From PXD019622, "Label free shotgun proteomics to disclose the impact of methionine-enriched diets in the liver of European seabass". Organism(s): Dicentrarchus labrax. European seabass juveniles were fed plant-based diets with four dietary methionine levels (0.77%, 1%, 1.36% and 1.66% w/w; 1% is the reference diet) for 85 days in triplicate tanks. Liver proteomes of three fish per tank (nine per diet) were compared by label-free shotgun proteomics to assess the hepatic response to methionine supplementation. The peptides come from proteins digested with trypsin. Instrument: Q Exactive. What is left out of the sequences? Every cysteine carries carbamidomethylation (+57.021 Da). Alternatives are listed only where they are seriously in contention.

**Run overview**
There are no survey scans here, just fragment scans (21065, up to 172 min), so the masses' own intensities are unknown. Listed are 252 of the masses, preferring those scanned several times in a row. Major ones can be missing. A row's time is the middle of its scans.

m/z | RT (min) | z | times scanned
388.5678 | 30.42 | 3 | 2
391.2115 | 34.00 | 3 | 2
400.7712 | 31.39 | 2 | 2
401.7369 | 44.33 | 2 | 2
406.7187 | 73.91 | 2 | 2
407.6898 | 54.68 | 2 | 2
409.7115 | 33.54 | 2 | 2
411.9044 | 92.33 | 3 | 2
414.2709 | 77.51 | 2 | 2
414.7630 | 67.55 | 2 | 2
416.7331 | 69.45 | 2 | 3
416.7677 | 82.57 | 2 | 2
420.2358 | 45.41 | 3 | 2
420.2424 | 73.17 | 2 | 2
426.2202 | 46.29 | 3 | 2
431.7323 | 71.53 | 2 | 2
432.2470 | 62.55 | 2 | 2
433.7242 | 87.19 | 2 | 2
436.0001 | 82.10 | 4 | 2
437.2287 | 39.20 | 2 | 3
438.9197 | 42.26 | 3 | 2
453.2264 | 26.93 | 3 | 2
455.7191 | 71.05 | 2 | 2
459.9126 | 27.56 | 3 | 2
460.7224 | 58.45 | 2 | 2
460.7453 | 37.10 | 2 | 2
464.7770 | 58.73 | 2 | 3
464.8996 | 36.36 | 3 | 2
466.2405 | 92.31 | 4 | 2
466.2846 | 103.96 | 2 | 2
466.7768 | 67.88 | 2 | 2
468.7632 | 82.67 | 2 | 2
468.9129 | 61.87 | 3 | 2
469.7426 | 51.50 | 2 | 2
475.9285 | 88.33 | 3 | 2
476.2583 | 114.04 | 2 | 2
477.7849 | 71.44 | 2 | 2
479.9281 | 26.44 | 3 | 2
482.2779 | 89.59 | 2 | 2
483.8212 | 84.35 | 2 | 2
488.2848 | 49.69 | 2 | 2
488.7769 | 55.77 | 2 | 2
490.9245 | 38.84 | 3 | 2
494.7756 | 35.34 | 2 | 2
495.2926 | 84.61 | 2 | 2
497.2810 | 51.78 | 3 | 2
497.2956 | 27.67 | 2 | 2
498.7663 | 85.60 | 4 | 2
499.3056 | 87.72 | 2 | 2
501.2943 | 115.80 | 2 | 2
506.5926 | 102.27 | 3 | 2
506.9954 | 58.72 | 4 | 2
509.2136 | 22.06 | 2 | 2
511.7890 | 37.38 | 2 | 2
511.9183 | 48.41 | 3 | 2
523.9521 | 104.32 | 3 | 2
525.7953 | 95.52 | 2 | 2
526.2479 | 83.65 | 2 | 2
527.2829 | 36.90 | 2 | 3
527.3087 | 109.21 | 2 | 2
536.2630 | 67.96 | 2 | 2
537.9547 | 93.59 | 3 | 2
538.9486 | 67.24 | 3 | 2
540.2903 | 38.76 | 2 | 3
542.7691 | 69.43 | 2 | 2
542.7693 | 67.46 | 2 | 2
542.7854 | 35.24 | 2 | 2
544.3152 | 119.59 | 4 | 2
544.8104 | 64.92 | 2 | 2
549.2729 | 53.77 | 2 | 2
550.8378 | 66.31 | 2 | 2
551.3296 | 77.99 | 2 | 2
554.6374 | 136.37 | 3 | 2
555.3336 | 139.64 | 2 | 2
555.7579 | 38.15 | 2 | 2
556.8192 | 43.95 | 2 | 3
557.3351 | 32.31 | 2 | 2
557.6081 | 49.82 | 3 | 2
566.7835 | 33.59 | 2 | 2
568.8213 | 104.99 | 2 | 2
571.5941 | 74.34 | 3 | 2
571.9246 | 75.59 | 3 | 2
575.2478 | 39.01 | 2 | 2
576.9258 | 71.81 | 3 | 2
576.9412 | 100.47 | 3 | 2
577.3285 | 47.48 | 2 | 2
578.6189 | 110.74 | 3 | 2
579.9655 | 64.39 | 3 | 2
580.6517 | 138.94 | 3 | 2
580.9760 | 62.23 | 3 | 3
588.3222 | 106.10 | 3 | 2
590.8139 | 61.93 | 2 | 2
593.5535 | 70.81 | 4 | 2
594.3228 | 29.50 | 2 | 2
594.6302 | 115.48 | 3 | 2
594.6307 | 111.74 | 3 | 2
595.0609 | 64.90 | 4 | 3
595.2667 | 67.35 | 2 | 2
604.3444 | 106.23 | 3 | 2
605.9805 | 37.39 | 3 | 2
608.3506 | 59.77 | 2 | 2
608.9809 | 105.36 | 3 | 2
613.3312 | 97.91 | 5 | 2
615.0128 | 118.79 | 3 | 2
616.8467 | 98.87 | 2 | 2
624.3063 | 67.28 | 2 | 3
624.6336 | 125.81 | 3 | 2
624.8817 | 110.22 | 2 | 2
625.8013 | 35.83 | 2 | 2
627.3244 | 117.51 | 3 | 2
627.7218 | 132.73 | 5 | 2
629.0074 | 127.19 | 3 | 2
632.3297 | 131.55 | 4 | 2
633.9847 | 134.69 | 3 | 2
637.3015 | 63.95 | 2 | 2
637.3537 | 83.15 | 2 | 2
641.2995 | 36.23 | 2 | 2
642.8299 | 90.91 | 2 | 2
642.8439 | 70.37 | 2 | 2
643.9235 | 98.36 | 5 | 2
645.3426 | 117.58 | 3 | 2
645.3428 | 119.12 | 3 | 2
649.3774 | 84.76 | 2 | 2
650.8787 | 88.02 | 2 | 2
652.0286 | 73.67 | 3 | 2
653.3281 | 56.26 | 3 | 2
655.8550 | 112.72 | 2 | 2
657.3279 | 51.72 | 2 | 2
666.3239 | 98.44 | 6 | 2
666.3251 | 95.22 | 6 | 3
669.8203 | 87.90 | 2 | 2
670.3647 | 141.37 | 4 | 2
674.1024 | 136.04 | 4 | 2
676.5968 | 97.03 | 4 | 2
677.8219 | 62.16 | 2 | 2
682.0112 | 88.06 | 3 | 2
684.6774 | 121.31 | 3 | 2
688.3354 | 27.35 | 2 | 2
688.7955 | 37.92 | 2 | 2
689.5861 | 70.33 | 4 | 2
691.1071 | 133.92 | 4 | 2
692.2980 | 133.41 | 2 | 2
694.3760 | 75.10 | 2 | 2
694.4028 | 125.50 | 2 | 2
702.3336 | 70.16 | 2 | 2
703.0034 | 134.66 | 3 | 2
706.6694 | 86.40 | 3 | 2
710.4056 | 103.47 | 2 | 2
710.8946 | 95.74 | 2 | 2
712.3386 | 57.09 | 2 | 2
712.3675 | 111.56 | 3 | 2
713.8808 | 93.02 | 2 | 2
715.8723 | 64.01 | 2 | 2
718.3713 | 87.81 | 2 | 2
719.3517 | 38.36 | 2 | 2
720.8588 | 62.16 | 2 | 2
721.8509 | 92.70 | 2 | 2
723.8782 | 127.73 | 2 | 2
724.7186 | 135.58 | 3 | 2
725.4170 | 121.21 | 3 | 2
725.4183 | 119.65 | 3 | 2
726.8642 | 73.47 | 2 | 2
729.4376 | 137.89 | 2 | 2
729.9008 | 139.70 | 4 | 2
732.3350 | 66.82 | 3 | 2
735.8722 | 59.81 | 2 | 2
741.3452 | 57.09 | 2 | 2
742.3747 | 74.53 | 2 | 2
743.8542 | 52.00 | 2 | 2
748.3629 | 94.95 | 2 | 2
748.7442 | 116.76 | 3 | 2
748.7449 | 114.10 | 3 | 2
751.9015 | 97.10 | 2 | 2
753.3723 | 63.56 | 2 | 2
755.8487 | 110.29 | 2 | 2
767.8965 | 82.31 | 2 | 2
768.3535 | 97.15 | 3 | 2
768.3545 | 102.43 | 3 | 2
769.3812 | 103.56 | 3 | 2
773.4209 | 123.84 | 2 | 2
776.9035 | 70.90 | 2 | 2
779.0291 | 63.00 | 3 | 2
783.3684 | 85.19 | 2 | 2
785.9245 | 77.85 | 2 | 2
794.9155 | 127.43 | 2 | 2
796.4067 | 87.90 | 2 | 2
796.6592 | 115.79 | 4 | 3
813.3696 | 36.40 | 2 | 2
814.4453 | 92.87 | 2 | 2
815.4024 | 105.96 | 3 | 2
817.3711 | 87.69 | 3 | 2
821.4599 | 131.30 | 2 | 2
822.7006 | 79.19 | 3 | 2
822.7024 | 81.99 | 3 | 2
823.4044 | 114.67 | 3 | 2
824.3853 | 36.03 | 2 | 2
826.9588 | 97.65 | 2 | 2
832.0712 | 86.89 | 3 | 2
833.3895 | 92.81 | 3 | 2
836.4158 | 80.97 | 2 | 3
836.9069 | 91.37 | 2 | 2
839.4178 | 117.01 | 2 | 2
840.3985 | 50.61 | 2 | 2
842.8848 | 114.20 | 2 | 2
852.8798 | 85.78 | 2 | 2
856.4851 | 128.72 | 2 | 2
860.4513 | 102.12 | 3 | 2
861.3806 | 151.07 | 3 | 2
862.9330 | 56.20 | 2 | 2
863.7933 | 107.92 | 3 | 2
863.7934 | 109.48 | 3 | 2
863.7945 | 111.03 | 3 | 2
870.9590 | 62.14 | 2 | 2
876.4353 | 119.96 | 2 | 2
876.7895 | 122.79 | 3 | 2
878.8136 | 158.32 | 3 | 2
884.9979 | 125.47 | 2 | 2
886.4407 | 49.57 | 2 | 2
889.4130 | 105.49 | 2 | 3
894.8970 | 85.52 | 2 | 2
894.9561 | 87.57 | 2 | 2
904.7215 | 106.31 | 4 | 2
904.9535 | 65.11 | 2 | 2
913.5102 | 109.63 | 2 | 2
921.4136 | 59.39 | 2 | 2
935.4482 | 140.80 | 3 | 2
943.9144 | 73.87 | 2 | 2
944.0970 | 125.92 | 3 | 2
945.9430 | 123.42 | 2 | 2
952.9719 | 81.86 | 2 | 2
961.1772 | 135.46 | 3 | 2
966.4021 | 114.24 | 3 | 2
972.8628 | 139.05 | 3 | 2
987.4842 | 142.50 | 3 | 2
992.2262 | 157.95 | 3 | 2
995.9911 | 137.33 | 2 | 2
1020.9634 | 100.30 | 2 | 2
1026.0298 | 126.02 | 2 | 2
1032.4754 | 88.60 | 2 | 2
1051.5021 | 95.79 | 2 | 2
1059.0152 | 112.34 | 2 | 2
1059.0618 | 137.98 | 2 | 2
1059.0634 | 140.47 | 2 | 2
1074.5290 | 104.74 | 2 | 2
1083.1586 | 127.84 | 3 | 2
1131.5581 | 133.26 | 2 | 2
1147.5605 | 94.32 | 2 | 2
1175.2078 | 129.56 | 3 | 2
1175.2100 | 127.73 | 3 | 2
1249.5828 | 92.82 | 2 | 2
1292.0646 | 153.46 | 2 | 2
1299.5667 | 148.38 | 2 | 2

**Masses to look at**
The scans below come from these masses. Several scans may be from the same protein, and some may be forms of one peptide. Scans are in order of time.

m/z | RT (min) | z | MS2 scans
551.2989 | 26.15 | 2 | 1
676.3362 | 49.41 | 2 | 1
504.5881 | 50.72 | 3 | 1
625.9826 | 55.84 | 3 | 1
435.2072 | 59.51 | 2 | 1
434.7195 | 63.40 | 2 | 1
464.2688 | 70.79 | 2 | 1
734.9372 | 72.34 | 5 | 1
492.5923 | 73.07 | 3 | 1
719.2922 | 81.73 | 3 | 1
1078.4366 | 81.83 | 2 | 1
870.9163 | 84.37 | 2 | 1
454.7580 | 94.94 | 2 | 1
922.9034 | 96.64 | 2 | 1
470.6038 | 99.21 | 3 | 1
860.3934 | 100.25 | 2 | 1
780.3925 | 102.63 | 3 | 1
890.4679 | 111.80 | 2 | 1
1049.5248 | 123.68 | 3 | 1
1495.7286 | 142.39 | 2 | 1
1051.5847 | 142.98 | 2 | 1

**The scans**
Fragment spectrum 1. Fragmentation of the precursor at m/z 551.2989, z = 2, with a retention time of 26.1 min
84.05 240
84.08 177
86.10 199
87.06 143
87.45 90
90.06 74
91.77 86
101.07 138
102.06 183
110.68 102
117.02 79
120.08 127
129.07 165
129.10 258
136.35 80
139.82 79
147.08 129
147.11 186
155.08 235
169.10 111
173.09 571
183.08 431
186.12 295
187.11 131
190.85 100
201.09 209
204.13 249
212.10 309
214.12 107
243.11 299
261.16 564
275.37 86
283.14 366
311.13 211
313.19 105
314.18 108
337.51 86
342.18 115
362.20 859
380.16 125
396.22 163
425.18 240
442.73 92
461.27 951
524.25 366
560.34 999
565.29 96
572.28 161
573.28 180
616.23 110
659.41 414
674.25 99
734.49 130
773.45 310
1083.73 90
Putative peptide: EAGANVVVTGGK
Est. probability: 99%
Matched peaks: y1 at 147.11; y2 at 204.13; y3 at 261.16; y4 at 362.20; y5 at 461.27; y6 at 560.34; y7 at 659.41; y8 at 773.45; b2 at 201.09; y1-H2O at 129.10; y2-H2O at 186.12; y2-NH3 at 187.11; b2-H2O at 183.08; b4-H2O at 311.13; b5-H2O at 425.18; b6-H2O at 524.25; a1 at 102.06; a2 at 173.09; int AG-CO at 101.07; int AG at 129.07; int NV at 214.12; int GAN at 243.11; int NVV at 313.19; int GANV at 342.18; E-H2O immonium at 84.05; K-NH3 immonium at 84.08; N immonium at 87.06

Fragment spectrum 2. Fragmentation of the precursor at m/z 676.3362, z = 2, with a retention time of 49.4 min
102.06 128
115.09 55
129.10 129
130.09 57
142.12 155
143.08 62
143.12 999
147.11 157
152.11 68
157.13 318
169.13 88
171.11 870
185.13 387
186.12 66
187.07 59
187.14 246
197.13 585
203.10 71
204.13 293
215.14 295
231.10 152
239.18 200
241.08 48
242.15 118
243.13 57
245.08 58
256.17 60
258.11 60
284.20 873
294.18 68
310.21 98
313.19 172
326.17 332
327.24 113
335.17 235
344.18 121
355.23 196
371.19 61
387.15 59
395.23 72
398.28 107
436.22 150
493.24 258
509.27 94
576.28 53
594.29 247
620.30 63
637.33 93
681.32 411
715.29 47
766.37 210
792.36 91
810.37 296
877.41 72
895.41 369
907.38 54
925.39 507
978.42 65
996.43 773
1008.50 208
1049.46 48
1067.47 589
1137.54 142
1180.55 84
Putative peptide: LTEIEEQNTFK
Est. probability: 90%
Matched peaks: y1 at 147.11; y2 at 294.18; y3 at 395.23; y4 at 509.27; y5 at 637.33; y6 at 766.37; y7 at 895.41; y8 at 1008.50; y9 at 1137.54; b2 at 215.14; b3 at 344.18; y1-H2O at 129.10; y1-NH3 at 130.09; y5-NH3 at 620.30; y7-H2O at 877.41; b2-H2O at 197.13; b3-H2O at 326.17; a2 at 187.14; int EEQ at 387.15; E immonium at 102.06
Probably co-isolated: GILAADESTGTMGK [z=2] - b2 at 171.11; y2 at 204.13; b3 at 284.20; y3 at 335.17; b4 at 355.23; y4 at 436.22; y5 at 493.24; y6 at 594.29; y7 at 681.32; y8 at 810.37; y9 at 925.39; y10 at 996.43; y11 at 1067.47; y12 at 1180.55

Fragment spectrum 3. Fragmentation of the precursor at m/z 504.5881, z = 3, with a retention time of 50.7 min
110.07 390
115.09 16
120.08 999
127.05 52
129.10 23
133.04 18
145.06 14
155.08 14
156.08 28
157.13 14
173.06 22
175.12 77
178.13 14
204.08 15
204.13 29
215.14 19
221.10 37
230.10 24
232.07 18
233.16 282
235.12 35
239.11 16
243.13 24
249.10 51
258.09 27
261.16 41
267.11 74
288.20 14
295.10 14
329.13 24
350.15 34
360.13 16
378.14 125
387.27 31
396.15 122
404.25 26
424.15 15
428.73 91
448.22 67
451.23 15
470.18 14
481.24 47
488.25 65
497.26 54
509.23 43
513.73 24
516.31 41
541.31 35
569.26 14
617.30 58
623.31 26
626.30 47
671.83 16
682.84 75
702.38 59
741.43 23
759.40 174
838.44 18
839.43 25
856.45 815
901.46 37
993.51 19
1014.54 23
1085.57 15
Putative peptide: FLEEHPGGEEVLR
Est. probability: 99%
Matched peaks: y1 at 175.12; y2 at 288.20; y3 at 387.27; y4 at 516.31; y6 at 702.38; y7 at 759.40; y8 at 856.45; y8(2+) at 428.73; y9 at 993.51; y9(2+) at 497.26; y11(2+) at 626.30; y12(2+) at 682.84; b2 at 261.16; y8-H2O at 838.44; y8-NH3 at 839.43; y9-H2O(2+) at 488.25; y11-H2O(2+) at 617.30; a2 at 233.16; int PG at 155.08; int LE-CO at 215.14; int HP at 235.12; int EH-CO at 239.11; int LE at 243.13; int EH-H2O at 249.10; int EH at 267.11; int EEH-H2O at 378.14; int EEH at 396.15; int PGGEE at 470.18; int LEEH at 509.23; int PGGEEV at 569.26; H immonium at 110.07; F immonium at 120.08
Probably co-isolated: GDPCALCSLHSIGK [z=3] - b2 at 173.06; y2 at 204.13; y4 at 404.25; y5 at 541.31; y7 at 741.43; y8 at 901.46; y9 at 1014.54; y10 at 1085.57

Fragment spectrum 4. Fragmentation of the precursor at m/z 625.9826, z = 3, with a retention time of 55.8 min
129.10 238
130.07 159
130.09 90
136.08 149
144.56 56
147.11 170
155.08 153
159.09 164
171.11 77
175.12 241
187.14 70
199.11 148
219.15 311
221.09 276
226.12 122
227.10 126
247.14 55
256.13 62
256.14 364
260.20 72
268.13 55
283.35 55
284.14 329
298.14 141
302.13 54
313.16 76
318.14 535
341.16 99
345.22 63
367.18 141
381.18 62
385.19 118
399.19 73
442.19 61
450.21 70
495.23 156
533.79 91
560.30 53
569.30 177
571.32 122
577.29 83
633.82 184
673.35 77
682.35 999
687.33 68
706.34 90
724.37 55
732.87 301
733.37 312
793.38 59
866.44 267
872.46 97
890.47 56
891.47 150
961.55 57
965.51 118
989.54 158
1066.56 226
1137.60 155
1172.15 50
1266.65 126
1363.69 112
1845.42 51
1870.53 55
Putative peptide: no confident match

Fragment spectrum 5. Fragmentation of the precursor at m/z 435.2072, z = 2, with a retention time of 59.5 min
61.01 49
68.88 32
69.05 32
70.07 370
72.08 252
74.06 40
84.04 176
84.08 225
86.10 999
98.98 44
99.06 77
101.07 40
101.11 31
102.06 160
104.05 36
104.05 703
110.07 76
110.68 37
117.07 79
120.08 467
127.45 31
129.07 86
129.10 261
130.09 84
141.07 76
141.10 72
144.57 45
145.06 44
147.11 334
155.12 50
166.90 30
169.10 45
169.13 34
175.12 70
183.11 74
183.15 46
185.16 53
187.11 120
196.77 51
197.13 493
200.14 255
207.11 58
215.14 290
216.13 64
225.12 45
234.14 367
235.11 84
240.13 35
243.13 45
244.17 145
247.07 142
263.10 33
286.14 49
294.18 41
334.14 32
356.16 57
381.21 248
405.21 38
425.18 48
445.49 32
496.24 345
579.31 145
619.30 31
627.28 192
Putative peptide: ELMDFSK
Est. probability: 99%
Matched peaks: y1 at 147.11; y2 at 234.14; y3 at 381.21; y4 at 496.24; y5 at 627.28; b2 at 243.13; y1-H2O at 129.10; y1-NH3 at 130.09; y2-H2O at 216.13; b2-H2O at 225.12; b3-H2O at 356.16; a1 at 102.06; a2 at 215.14; int FS-CO at 207.11; int FS at 235.11; int MD at 247.07; int DF at 263.10; E-H2O immonium at 84.04; K-NH3 immonium at 84.08; L/I immonium at 86.10; K immonium at 101.11; M immonium at 104.05; F immonium at 120.08

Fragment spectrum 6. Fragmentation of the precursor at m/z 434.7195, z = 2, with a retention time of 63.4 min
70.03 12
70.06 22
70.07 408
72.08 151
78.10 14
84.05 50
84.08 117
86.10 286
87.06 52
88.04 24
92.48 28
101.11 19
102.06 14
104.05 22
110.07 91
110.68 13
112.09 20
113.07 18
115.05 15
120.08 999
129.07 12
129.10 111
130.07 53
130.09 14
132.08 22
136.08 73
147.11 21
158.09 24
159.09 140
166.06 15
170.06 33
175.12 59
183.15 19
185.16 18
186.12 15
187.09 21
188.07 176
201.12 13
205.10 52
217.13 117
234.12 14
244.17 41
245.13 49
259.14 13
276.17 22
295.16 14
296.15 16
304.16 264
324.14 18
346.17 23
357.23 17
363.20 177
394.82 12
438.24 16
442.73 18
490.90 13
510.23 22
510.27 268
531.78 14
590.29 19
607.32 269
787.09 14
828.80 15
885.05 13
Putative peptide: GGFPFSTR
Est. probability: 99%
Matched peaks: y1 at 175.12; y2 at 276.17; y3 at 363.20; y4 at 510.27; y5 at 607.32; y5(2+) at 304.16; b2 at 115.05; y1-NH3 at 158.09; y2-NH3 at 259.14; y3-NH3 at 346.17; y5-NH3 at 590.29; y5-H2O(2+) at 295.16; a2 at 87.06; a3 at 234.12; int GF at 205.10; int FP-CO at 217.13; int FP at 245.13; P immonium at 70.07; R-NH3 immonium at 112.09; F immonium at 120.08

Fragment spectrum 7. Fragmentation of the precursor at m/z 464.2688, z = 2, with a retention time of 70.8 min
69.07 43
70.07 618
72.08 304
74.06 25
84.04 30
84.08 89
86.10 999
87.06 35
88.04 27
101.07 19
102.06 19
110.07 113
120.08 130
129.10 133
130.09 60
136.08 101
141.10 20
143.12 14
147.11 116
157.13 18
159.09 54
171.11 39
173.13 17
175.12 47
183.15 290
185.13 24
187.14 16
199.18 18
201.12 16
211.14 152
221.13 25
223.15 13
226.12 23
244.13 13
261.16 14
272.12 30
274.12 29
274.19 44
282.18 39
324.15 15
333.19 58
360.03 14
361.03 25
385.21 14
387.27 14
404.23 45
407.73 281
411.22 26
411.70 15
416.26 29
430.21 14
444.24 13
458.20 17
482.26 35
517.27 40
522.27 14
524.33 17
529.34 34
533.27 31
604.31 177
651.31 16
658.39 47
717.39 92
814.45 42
Putative peptide: IPLAEAWK
Est. probability: 99%
Matched peaks: y1 at 147.11; y2 at 333.19; y3 at 404.23; y4 at 533.27; y5 at 604.31; y6 at 717.39; y7 at 814.45; y7(2+) at 407.73; b2 at 211.14; y1-H2O at 129.10; y1-NH3 at 130.09; a2 at 183.15; int LA-CO at 157.13; int LA at 185.13; int AEA at 272.12; int PLA at 282.18; int LAEA at 385.21; int PLAE at 411.22; int AEAW at 458.20; int PLAEA at 482.26; P immonium at 70.07; E-H2O immonium at 84.04; K-NH3 immonium at 84.08; L/I immonium at 86.10; E immonium at 102.06; W immonium at 159.09

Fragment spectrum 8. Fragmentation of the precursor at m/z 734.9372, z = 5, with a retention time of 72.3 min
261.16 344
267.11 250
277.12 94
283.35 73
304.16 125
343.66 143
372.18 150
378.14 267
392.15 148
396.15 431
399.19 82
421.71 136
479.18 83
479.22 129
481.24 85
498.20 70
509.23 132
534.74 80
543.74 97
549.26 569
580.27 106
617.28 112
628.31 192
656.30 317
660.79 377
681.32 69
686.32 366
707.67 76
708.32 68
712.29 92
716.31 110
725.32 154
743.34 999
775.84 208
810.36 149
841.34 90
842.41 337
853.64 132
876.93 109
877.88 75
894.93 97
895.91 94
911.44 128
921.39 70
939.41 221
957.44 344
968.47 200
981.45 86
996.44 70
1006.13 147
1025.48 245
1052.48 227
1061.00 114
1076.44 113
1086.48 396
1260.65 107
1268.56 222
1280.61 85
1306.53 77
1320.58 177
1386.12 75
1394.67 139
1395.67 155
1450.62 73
Putative peptide: FLEEHPGGEEVLREQAGGNATESFEDVGHSTDAR
Est. probability: 99%
Matched peaks: y5 at 549.26; y6 at 686.32; y6(2+) at 343.66; y7 at 743.34; y7(2+) at 372.18; y8 at 842.41; y8(2+) at 421.71; y9 at 957.44; y9(2+) at 479.22; y10 at 1086.48; y10(2+) at 543.74; y11(2+) at 617.28; y12 at 1320.58; y12(2+) at 660.79; y13(2+) at 725.32; y14(2+) at 775.84; b2 at 261.16; b5 at 656.30; b9 at 996.44; b16(2+) at 911.44; b18(2+) at 968.47; b19(2+) at 1025.48; b20(2+) at 1061.00; b20(3+) at 707.67; y10-H2O(2+) at 534.74; y13-H2O(2+) at 716.31; b20-NH3(2+) at 1052.48; a5 at 628.31; int EH at 267.11; int FE at 277.12; int EEH-H2O at 378.14; int FED at 392.15; int EEH at 396.15; int SFED at 479.18; int LEEH at 509.23

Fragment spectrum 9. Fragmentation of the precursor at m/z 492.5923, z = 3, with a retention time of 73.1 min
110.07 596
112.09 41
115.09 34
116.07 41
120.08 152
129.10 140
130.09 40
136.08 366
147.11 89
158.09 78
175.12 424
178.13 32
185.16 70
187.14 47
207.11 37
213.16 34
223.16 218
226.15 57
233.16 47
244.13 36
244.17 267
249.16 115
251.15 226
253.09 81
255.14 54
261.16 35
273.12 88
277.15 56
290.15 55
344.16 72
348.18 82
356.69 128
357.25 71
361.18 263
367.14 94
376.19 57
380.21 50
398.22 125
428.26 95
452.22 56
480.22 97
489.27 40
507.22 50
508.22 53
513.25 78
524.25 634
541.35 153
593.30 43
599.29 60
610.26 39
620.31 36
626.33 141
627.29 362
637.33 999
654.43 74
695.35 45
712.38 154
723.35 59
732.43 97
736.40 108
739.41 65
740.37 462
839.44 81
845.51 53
Putative peptide: FLHDNIVLYADR
Est. probability: 99%
Matched peaks: y1 at 175.12; y2 at 290.15; y3 at 361.18; y4 at 524.25; y5 at 637.33; y6 at 736.40; b2 at 261.16; b3 at 398.22; b4 at 513.25; b5 at 627.29; b6 at 740.37; b7 at 839.44; y1-NH3 at 158.09; y2-NH3 at 273.12; y3-NH3 at 344.16; y4-NH3 at 507.22; y5-NH3 at 620.31; b3-H2O at 380.21; b5-NH3 at 610.26; b6-NH3 at 723.35; a2 at 233.16; a5 at 599.29; a6 at 712.38; int IV-CO at 185.16; int IV at 213.16; int LH-CO at 223.16; int LY-CO at 249.16; int LH at 251.15; int HD at 253.09; int LY at 277.15; int HDN at 367.14; int LHDN at 480.22; H immonium at 110.07; R-NH3 immonium at 112.09; F immonium at 120.08; Y immonium at 136.08

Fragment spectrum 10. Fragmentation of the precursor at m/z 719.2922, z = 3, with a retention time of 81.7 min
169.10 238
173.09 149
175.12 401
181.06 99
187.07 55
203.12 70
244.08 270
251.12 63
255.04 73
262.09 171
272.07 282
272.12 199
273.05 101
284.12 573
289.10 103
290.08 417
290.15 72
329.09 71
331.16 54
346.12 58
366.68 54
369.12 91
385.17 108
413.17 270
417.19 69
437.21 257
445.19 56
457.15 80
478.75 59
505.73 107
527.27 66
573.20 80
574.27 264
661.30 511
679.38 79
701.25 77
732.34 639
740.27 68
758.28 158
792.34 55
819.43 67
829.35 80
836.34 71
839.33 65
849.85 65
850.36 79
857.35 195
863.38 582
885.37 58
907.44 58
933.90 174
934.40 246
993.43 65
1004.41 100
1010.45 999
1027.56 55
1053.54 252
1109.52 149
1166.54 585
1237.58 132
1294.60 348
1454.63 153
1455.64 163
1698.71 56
Putative peptide: ECPADECGAGVFMASHFDR
Est. probability: 99%
Matched peaks: y1 at 175.12; y2 at 290.15; y3 at 437.21; y4 at 574.27; y5 at 661.30; y5(2+) at 331.16; y6 at 732.34; y6(2+) at 366.68; y7 at 863.38; y8 at 1010.45; y8(2+) at 505.73; y9 at 1109.52; y10 at 1166.54; y11 at 1237.58; y12 at 1294.60; y13 at 1454.63; y14(2+) at 792.34; y15 at 1698.71; y15(2+) at 849.85; y16(2+) at 885.37; y17(2+) at 933.90; b2 at 290.08; b5 at 573.20; y8-NH3 at 993.43; b2-H2O at 272.07; b3-H2O at 369.12; a2 at 262.09; int PA at 169.10; int AD at 187.07; int PAD at 284.12; int CGA at 289.10; int CGAG at 346.12; int PADE at 413.17; y15(2+) isotope at 850.36; y17(2+) isotope at 934.40; y13 isotope at 1455.64

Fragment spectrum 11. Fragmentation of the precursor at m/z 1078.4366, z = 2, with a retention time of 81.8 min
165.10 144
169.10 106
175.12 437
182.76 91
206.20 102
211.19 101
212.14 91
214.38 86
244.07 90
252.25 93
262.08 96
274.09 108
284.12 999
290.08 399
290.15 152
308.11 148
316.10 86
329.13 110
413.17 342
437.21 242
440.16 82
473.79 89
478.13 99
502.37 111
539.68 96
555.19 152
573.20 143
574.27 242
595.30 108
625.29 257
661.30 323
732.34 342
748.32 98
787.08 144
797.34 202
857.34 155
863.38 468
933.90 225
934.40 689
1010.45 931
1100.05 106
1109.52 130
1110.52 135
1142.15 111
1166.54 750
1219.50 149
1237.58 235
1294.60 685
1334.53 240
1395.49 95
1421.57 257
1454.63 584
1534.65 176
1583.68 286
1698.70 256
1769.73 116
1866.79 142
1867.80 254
The same neutral mass as scan 10, at another charge and at about the same time. Shared peaks include scan 10's y8, y9, y10, y11, y12, y13, y15 and y17(2+).
Putative peptide: ECPADECGAGVFMASHFDR
Est. probability: 99%
Matched peaks: y1 at 175.12; y2 at 290.15; y3 at 437.21; y4 at 574.27; y5 at 661.30; y6 at 732.34; y7 at 863.38; y8 at 1010.45; y9 at 1109.52; y10 at 1166.54; y11 at 1237.58; y12 at 1294.60; y13 at 1454.63; y14 at 1583.68; y15 at 1698.70; y16 at 1769.73; y17 at 1866.79; y17(2+) at 933.90; b2 at 290.08; b5 at 573.20; b4-H2O at 440.16; b5-H2O at 555.19; a2 at 262.08; int PA at 169.10; int PAD at 284.12; int CPA at 329.13; int PADE at 413.17; y9 isotope at 1110.52; y17 isotope at 1867.80

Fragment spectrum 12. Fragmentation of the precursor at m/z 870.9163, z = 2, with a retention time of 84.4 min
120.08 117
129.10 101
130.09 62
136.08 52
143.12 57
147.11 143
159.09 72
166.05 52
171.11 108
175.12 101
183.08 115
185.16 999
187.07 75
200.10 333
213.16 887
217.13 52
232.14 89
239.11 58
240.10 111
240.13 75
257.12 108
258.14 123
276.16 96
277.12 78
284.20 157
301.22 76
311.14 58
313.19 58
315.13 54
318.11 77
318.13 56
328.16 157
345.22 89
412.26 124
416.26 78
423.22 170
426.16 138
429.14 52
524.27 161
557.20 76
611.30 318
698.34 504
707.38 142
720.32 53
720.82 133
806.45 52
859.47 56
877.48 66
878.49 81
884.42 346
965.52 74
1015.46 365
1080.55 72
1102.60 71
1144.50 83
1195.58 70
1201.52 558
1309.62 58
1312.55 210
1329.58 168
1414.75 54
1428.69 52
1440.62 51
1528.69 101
Putative peptide: VIAQQGEMWSSTFEK
Est. probability: 99%
Matched peaks: y1 at 147.11; y2 at 276.16; y3 at 423.22; y4 at 524.27; y5 at 611.30; y6 at 698.34; y7 at 884.42; y8 at 1015.46; y9 at 1144.50; y10 at 1201.52; y11 at 1329.58; y13 at 1528.69; b2 at 213.16; b3 at 284.20; b4 at 412.26; y1-H2O at 129.10; y1-NH3 at 130.09; y2-H2O at 258.14; y11-NH3 at 1312.55; y12-H2O(2+) at 720.32; a2 at 185.16; int GE at 187.07; int AQ at 200.10; int QQ at 257.12; int FE at 277.12; int IAQ at 313.19; int QGE at 315.13; int GEM at 318.11; int MW at 318.13; int AQQ at 328.16; F immonium at 120.08; W immonium at 159.09

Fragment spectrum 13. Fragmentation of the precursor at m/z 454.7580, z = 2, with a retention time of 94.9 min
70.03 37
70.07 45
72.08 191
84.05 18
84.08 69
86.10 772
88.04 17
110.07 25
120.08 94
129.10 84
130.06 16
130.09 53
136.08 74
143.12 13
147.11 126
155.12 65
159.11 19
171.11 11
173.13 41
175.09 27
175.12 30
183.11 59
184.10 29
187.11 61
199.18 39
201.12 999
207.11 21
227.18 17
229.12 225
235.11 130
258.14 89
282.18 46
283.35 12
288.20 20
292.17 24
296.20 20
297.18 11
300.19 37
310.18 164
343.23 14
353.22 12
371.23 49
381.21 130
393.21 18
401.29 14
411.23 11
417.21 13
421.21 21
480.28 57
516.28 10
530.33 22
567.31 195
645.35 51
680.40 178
Putative peptide: DLIKEYK
Est. probability: 45%
Matched peaks: y1 at 147.11; y2 at 310.18; y4 at 567.31; y5 at 680.40; b2 at 229.12; y1-H2O at 129.10; y1-NH3 at 130.09; y2-H2O at 292.17; y3-H2O at 421.21; a1 at 88.04; a2 at 201.12; int LI-CO at 199.18; int LI at 227.18; int KE at 258.14; int IKE-H2O at 353.22; int IKE at 371.23; E-H2O immonium at 84.05; K-NH3 immonium at 84.08; L/I immonium at 86.10; Y immonium at 136.08

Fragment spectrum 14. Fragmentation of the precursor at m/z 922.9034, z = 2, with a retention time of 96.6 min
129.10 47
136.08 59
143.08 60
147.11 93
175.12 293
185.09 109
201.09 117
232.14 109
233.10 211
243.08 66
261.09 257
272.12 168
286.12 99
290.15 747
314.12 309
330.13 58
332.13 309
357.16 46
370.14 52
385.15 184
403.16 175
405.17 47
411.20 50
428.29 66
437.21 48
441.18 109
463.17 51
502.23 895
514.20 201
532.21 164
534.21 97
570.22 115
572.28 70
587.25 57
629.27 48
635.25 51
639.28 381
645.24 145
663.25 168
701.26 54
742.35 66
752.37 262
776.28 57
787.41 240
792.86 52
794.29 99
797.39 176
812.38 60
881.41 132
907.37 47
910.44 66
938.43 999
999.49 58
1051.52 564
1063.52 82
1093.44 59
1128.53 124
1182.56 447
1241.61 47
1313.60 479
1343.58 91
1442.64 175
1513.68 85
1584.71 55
Putative peptide: EMAAEMMIGELHPDDR
Est. probability: 99%
Matched peaks: y1 at 175.12; y2 at 290.15; y3 at 405.17; y4 at 502.23; y5 at 639.28; y6 at 752.37; y7 at 881.41; y8 at 938.43; y9 at 1051.52; y10 at 1182.56; y11 at 1313.60; y12 at 1442.64; y13 at 1513.68; y14 at 1584.71; y14(2+) at 792.86; b2 at 261.09; b3 at 332.13; b4 at 403.16; b5 at 532.21; b6 at 663.25; b7 at 794.29; b8 at 907.37; b10 at 1093.44; b12 at 1343.58; b2-H2O at 243.08; b3-H2O at 314.12; b4-H2O at 385.15; b5-H2O at 514.20; b6-H2O at 645.24; b7-H2O at 776.28; a2 at 233.10; a6 at 635.25; int AA at 143.08; int AE at 201.09; int AAE at 272.12; int GELH at 437.21; int AEMM at 463.17

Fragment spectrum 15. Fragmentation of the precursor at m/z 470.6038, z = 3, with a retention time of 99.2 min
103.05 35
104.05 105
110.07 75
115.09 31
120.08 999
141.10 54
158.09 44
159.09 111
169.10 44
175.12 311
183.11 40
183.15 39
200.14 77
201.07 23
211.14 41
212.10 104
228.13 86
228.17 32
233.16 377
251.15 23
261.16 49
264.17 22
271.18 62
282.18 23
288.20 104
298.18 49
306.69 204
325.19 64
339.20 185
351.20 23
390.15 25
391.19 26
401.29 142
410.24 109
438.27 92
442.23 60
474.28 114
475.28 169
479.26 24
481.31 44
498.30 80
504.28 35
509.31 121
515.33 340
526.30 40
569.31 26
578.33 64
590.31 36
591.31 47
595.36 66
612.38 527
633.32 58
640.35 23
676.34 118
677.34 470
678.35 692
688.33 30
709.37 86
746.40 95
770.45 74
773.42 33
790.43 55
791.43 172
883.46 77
Putative peptide: no confident match
A peptide near this m/z would explain some peaks: INLWHLEITDR [z=3] - y1 at 175.12; b2 at 228.13; y3 at 391.19; y4 at 504.28; y5 at 633.32; y6 at 746.40; y7 at 883.46

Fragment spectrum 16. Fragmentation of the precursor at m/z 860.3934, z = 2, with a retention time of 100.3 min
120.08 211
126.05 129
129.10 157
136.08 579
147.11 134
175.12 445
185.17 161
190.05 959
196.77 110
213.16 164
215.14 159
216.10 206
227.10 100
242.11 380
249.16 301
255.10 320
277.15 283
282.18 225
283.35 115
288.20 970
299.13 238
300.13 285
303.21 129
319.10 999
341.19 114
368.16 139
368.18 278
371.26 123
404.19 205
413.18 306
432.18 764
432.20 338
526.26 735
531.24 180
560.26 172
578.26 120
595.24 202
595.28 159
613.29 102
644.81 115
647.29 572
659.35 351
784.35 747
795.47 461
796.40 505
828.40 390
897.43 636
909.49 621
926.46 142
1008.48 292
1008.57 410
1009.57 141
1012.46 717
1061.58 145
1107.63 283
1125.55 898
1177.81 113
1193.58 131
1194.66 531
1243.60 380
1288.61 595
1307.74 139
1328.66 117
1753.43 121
Putative peptide: NTDTYITDKGDGTYR
Est. probability: 80%
Matched peaks: y1 at 175.12; y7 at 796.40; y9 at 1012.46; y10 at 1125.55; y11 at 1288.61; y11(2+) at 644.81; b2 at 216.10; b4 at 432.18; b5 at 595.24; Y immonium at 136.08

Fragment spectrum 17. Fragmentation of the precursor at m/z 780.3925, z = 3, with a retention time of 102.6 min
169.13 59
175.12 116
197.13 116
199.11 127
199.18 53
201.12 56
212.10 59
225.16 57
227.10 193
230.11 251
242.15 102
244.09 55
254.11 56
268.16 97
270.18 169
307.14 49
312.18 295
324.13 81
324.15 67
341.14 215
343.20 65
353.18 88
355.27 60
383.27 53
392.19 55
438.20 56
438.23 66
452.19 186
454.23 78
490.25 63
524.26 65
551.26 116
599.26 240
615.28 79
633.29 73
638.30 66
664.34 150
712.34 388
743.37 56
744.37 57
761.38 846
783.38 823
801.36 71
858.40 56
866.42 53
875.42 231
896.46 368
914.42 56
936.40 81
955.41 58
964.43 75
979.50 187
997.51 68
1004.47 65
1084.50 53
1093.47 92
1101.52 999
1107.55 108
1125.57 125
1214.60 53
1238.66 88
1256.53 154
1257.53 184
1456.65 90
Putative peptide: DAHQFLAITQIPENPPEYQK
Est. probability: 99%
Matched peaks: y3 at 438.23; y5 at 664.34; y6 at 761.38; y7 at 875.42; y8 at 1004.47; y9 at 1101.52; y9(2+) at 551.26; y10 at 1214.60; b3 at 324.13; b4 at 452.19; b5 at 599.26; b6 at 712.34; b7 at 783.38; b7(2+) at 392.19; b8 at 896.46; b9 at 997.51; b10 at 1125.57; b11 at 1238.66; y5-NH3(2+) at 324.15; y6-H2O at 743.37; y7-NH3 at 858.40; y9-NH3 at 1084.50; b9-H2O at 979.50; b9-H2O(2+) at 490.25; b10-H2O at 1107.55; int PE-CO at 199.11; int NP at 212.10; int PE at 227.10; int TQ at 230.11; int QI at 242.15; int EN at 244.09; int PEN at 341.14; int ITQ at 343.20; int PENP at 438.20; int IPEN at 454.23; int PPEYQ at 615.28

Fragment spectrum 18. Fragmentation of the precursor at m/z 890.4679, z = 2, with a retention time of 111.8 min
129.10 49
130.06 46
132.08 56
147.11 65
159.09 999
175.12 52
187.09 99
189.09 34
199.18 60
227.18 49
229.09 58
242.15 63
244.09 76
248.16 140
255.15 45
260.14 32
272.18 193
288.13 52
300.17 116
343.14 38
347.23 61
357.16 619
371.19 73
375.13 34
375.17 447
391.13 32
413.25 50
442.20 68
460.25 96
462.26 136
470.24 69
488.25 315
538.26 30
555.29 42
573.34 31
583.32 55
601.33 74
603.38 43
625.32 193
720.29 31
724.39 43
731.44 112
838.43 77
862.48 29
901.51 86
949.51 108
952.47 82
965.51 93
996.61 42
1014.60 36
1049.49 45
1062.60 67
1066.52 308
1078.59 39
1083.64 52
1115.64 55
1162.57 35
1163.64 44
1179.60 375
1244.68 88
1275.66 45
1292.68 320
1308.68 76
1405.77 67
Putative peptide: STWIIINNNVYDVTK
Est. probability: 99%
Matched peaks: y1 at 147.11; y2 at 248.16; y3 at 347.23; y4 at 462.26; y5 at 625.32; y6 at 724.39; y7 at 838.43; y8 at 952.47; y9 at 1066.52; y10 at 1179.60; y11 at 1292.68; y12 at 1405.77; b2 at 189.09; b3 at 375.17; b4 at 488.25; b5 at 601.33; y1-H2O at 129.10; y9-NH3 at 1049.49; y10-NH3 at 1162.57; y11-NH3 at 1275.66; b3-H2O at 357.16; b4-H2O at 470.24; b5-H2O at 583.32; a4 at 460.25; a5 at 573.34; int II-CO at 199.18; int II at 227.18; int NN at 229.09; int TW-CO at 260.14; int WI-CO at 272.18; int TW at 288.13; int WI at 300.17; int NNN at 343.14; int WII at 413.25; int NNNV at 442.20; W immonium at 159.09

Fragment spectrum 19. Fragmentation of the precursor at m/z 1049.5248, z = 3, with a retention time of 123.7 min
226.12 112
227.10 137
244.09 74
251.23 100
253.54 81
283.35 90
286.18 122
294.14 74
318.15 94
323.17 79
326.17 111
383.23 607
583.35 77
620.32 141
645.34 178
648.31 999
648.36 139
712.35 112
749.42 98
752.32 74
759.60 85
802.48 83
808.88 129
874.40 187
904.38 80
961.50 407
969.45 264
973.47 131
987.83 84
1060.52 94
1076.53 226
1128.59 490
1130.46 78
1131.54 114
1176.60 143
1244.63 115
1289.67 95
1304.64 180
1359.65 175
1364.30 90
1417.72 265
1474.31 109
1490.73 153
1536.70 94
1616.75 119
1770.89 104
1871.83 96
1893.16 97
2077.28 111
Putative peptide: RDNYVPEVSALDQELIEVDPDTKEMLK
Est. probability: 99%
Matched peaks: y5 at 648.36; y6 at 749.42; y8 at 961.50; y9 at 1076.53; y11 at 1304.64; y12 at 1417.72; b5 at 648.31; b7 at 874.40; b8 at 973.47; b9 at 1060.52; b10 at 1131.54; b11 at 1244.63; b12 at 1359.65; b14 at 1616.75; b14(2+) at 808.88; y15-NH3 at 1770.89; a5 at 620.32; int PE at 227.10; int DQ at 244.09; int VPE at 326.17

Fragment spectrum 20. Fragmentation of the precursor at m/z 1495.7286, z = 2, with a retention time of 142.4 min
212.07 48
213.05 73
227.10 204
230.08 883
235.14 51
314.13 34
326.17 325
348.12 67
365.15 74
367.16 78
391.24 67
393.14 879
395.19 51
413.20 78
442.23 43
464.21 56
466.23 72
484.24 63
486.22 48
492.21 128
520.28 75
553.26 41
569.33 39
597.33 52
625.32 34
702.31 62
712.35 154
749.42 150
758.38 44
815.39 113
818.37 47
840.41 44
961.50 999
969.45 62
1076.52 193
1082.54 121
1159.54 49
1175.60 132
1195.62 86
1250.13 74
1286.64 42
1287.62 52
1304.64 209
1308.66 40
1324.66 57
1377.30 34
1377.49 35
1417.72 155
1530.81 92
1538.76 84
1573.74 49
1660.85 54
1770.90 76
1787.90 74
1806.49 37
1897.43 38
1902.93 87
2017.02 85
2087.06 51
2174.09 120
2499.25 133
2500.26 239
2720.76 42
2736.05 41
Compared with scan 19, this peptide measures about 156.11 Da lighter. Shared peaks include scan 19's y6, y8, y9, y11 and y12. Shifted by that mass: scan 19's b5 to 492.21 (b4 here).
Putative peptide: DNYVPEVSALDQELIEVDPDTKEMLK
Est. probability: 99%
Matched peaks: y3 at 391.24; y4 at 520.28; y6 at 749.42; y8 at 961.50; y9 at 1076.52; y10 at 1175.60; y11 at 1304.64; y12 at 1417.72; y13 at 1530.81; y15 at 1787.90; y16 at 1902.93; y18 at 2087.06; y19 at 2174.09; y22 at 2499.25; y22(2+) at 1250.13; b2 at 230.08; b3 at 393.14; b4 at 492.21; b14 at 1573.74; y11-H2O at 1286.64; y11-NH3 at 1287.62; b2-H2O at 212.07; b2-NH3 at 213.05; a3 at 365.15; a4 at 464.21; int PE at 227.10; int PDT at 314.13; int VPE at 326.17; int PEVS at 413.20; int PDTK at 442.23; int PEVSA at 484.24; int LDQE at 486.22; int PEVSAL at 597.33; int PDTKEM at 702.31; y22 isotope at 2500.26

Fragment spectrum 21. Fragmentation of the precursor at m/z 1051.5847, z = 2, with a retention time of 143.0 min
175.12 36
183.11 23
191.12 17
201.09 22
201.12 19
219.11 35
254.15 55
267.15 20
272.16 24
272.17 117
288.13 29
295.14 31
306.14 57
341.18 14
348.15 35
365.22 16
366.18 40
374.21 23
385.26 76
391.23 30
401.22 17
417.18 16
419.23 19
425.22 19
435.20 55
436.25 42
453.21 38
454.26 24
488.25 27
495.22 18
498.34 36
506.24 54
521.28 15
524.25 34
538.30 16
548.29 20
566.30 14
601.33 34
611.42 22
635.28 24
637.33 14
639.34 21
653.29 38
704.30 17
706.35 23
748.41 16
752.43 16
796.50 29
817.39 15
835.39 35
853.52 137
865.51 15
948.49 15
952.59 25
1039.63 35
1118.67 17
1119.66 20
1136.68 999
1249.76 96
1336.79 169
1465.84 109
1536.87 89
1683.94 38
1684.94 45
Putative peptide: ISAFFAESLPSVGGQIILPR
Est. probability: 99%
Matched peaks: y1 at 175.12; y2 at 272.17; y3 at 385.26; y4 at 498.34; y5 at 611.42; y7 at 796.50; y8 at 853.52; y9 at 952.59; y10 at 1039.63; y11 at 1136.68; y12 at 1249.76; y13 at 1336.79; y14 at 1465.84; y15 at 1536.87; y16 at 1683.94; b2 at 201.12; b3 at 272.16; b4 at 419.23; b5 at 566.30; b6 at 637.33; y11-H2O at 1118.67; b2-H2O at 183.11; b3-H2O at 254.15; b4-H2O at 401.22; b5-H2O at 548.29; b8-H2O at 835.39; b9-H2O at 948.49; a4 at 391.23; a5 at 538.30; int AF-CO at 191.12; int AE at 201.09; int AF at 219.11; int FF-CO at 267.15; int SAF-H2O at 288.13; int FF at 295.14; int SAF at 306.14; int PSVG at 341.18; int FAE at 348.15; int AFF at 366.18; int SAFF at 453.21; int FFAE at 495.22; y11-H2O isotope at 1119.66; y16 isotope at 1684.94

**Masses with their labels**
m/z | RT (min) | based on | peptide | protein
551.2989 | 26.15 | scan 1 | EAGANVVVTGGK | cct8
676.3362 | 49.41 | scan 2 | LTEIEEQNTFK | cyb5a
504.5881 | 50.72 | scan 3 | FLEEHPGGEEVLR | cyb5a
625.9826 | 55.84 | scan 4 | unknown | -
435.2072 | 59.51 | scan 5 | ELMDFSK | cct8
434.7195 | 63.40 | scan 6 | GGFPFSTR | lss
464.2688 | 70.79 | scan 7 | IPLAEAWK | lss
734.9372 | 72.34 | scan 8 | FLEEHPGGEEVLREQAGGNATESFEDVGHSTDAR | cyb5a
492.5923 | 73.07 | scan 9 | FLHDNIVLYADR | phykpl
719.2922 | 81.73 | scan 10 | ECPADECGAGVFMASHFDR | rps27a
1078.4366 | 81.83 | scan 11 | ECPADECGAGVFMASHFDR | rps27a
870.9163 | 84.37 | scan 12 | VIAQQGEMWSSTFEK | stbd1
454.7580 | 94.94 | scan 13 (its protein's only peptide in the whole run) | DLIKEYK (only a guess) | ocstamp, if the peptide is right (rests on one peptide)
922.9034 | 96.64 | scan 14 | EMAAEMMIGELHPDDR | cyb5a
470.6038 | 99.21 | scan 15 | unknown | -
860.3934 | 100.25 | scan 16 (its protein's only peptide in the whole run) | NTDTYITDKGDGTYR (uncertain) | Calponin-homology (CH) domain-containing protein (A0A8C4I7K5), if the peptide is right (rests on one peptide)
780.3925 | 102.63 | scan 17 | DAHQFLAITQIPENPPEYQK | lss
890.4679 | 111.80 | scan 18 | STWIIINNNVYDVTK | cyb5a
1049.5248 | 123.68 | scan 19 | RDNYVPEVSALDQELIEVDPDTKEMLK | Small ribosomal subunit protein eS17 (A0A8P4KQ87)
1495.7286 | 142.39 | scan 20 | DNYVPEVSALDQELIEVDPDTKEMLK | Small ribosomal subunit protein eS17 (A0A8P4KQ87)
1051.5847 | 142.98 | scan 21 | ISAFFAESLPSVGGQIILPR | phykpl

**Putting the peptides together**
- Scans 1 and 5: 2 peptides of T-complex protein 1 subunit theta (cct8, A0A8C4F819). These scans cover residues 310-316 and 331-342 of its 592 residues.
- Scans 2, 3, 8, 14 and 18: 5 peptides of Cytochrome b5 (cyb5a, A0A8C4NQ54). These scans cover residues 16-91 of its 137 residues.
- Scans 6, 7 and 17: 3 peptides of Terpene cyclase/mutase family member (lss, A0A8C4I6W1). These scans cover residues 118-125, 414-433 and 441-448 of its 735 residues.
- Scans 9 and 21: 2 peptides of 5-phosphohydroxy-L-lysine phospho-lyase (phykpl, A0A8C4FHC4). These scans cover residues 84-95 and 207-226 of its 480 residues.
- Scans 19 and 20: 2 peptides of Small ribosomal subunit protein eS17 (zgc:114188, A0A8P4KQ87). These scans cover residues 81-107 of its 134 residues.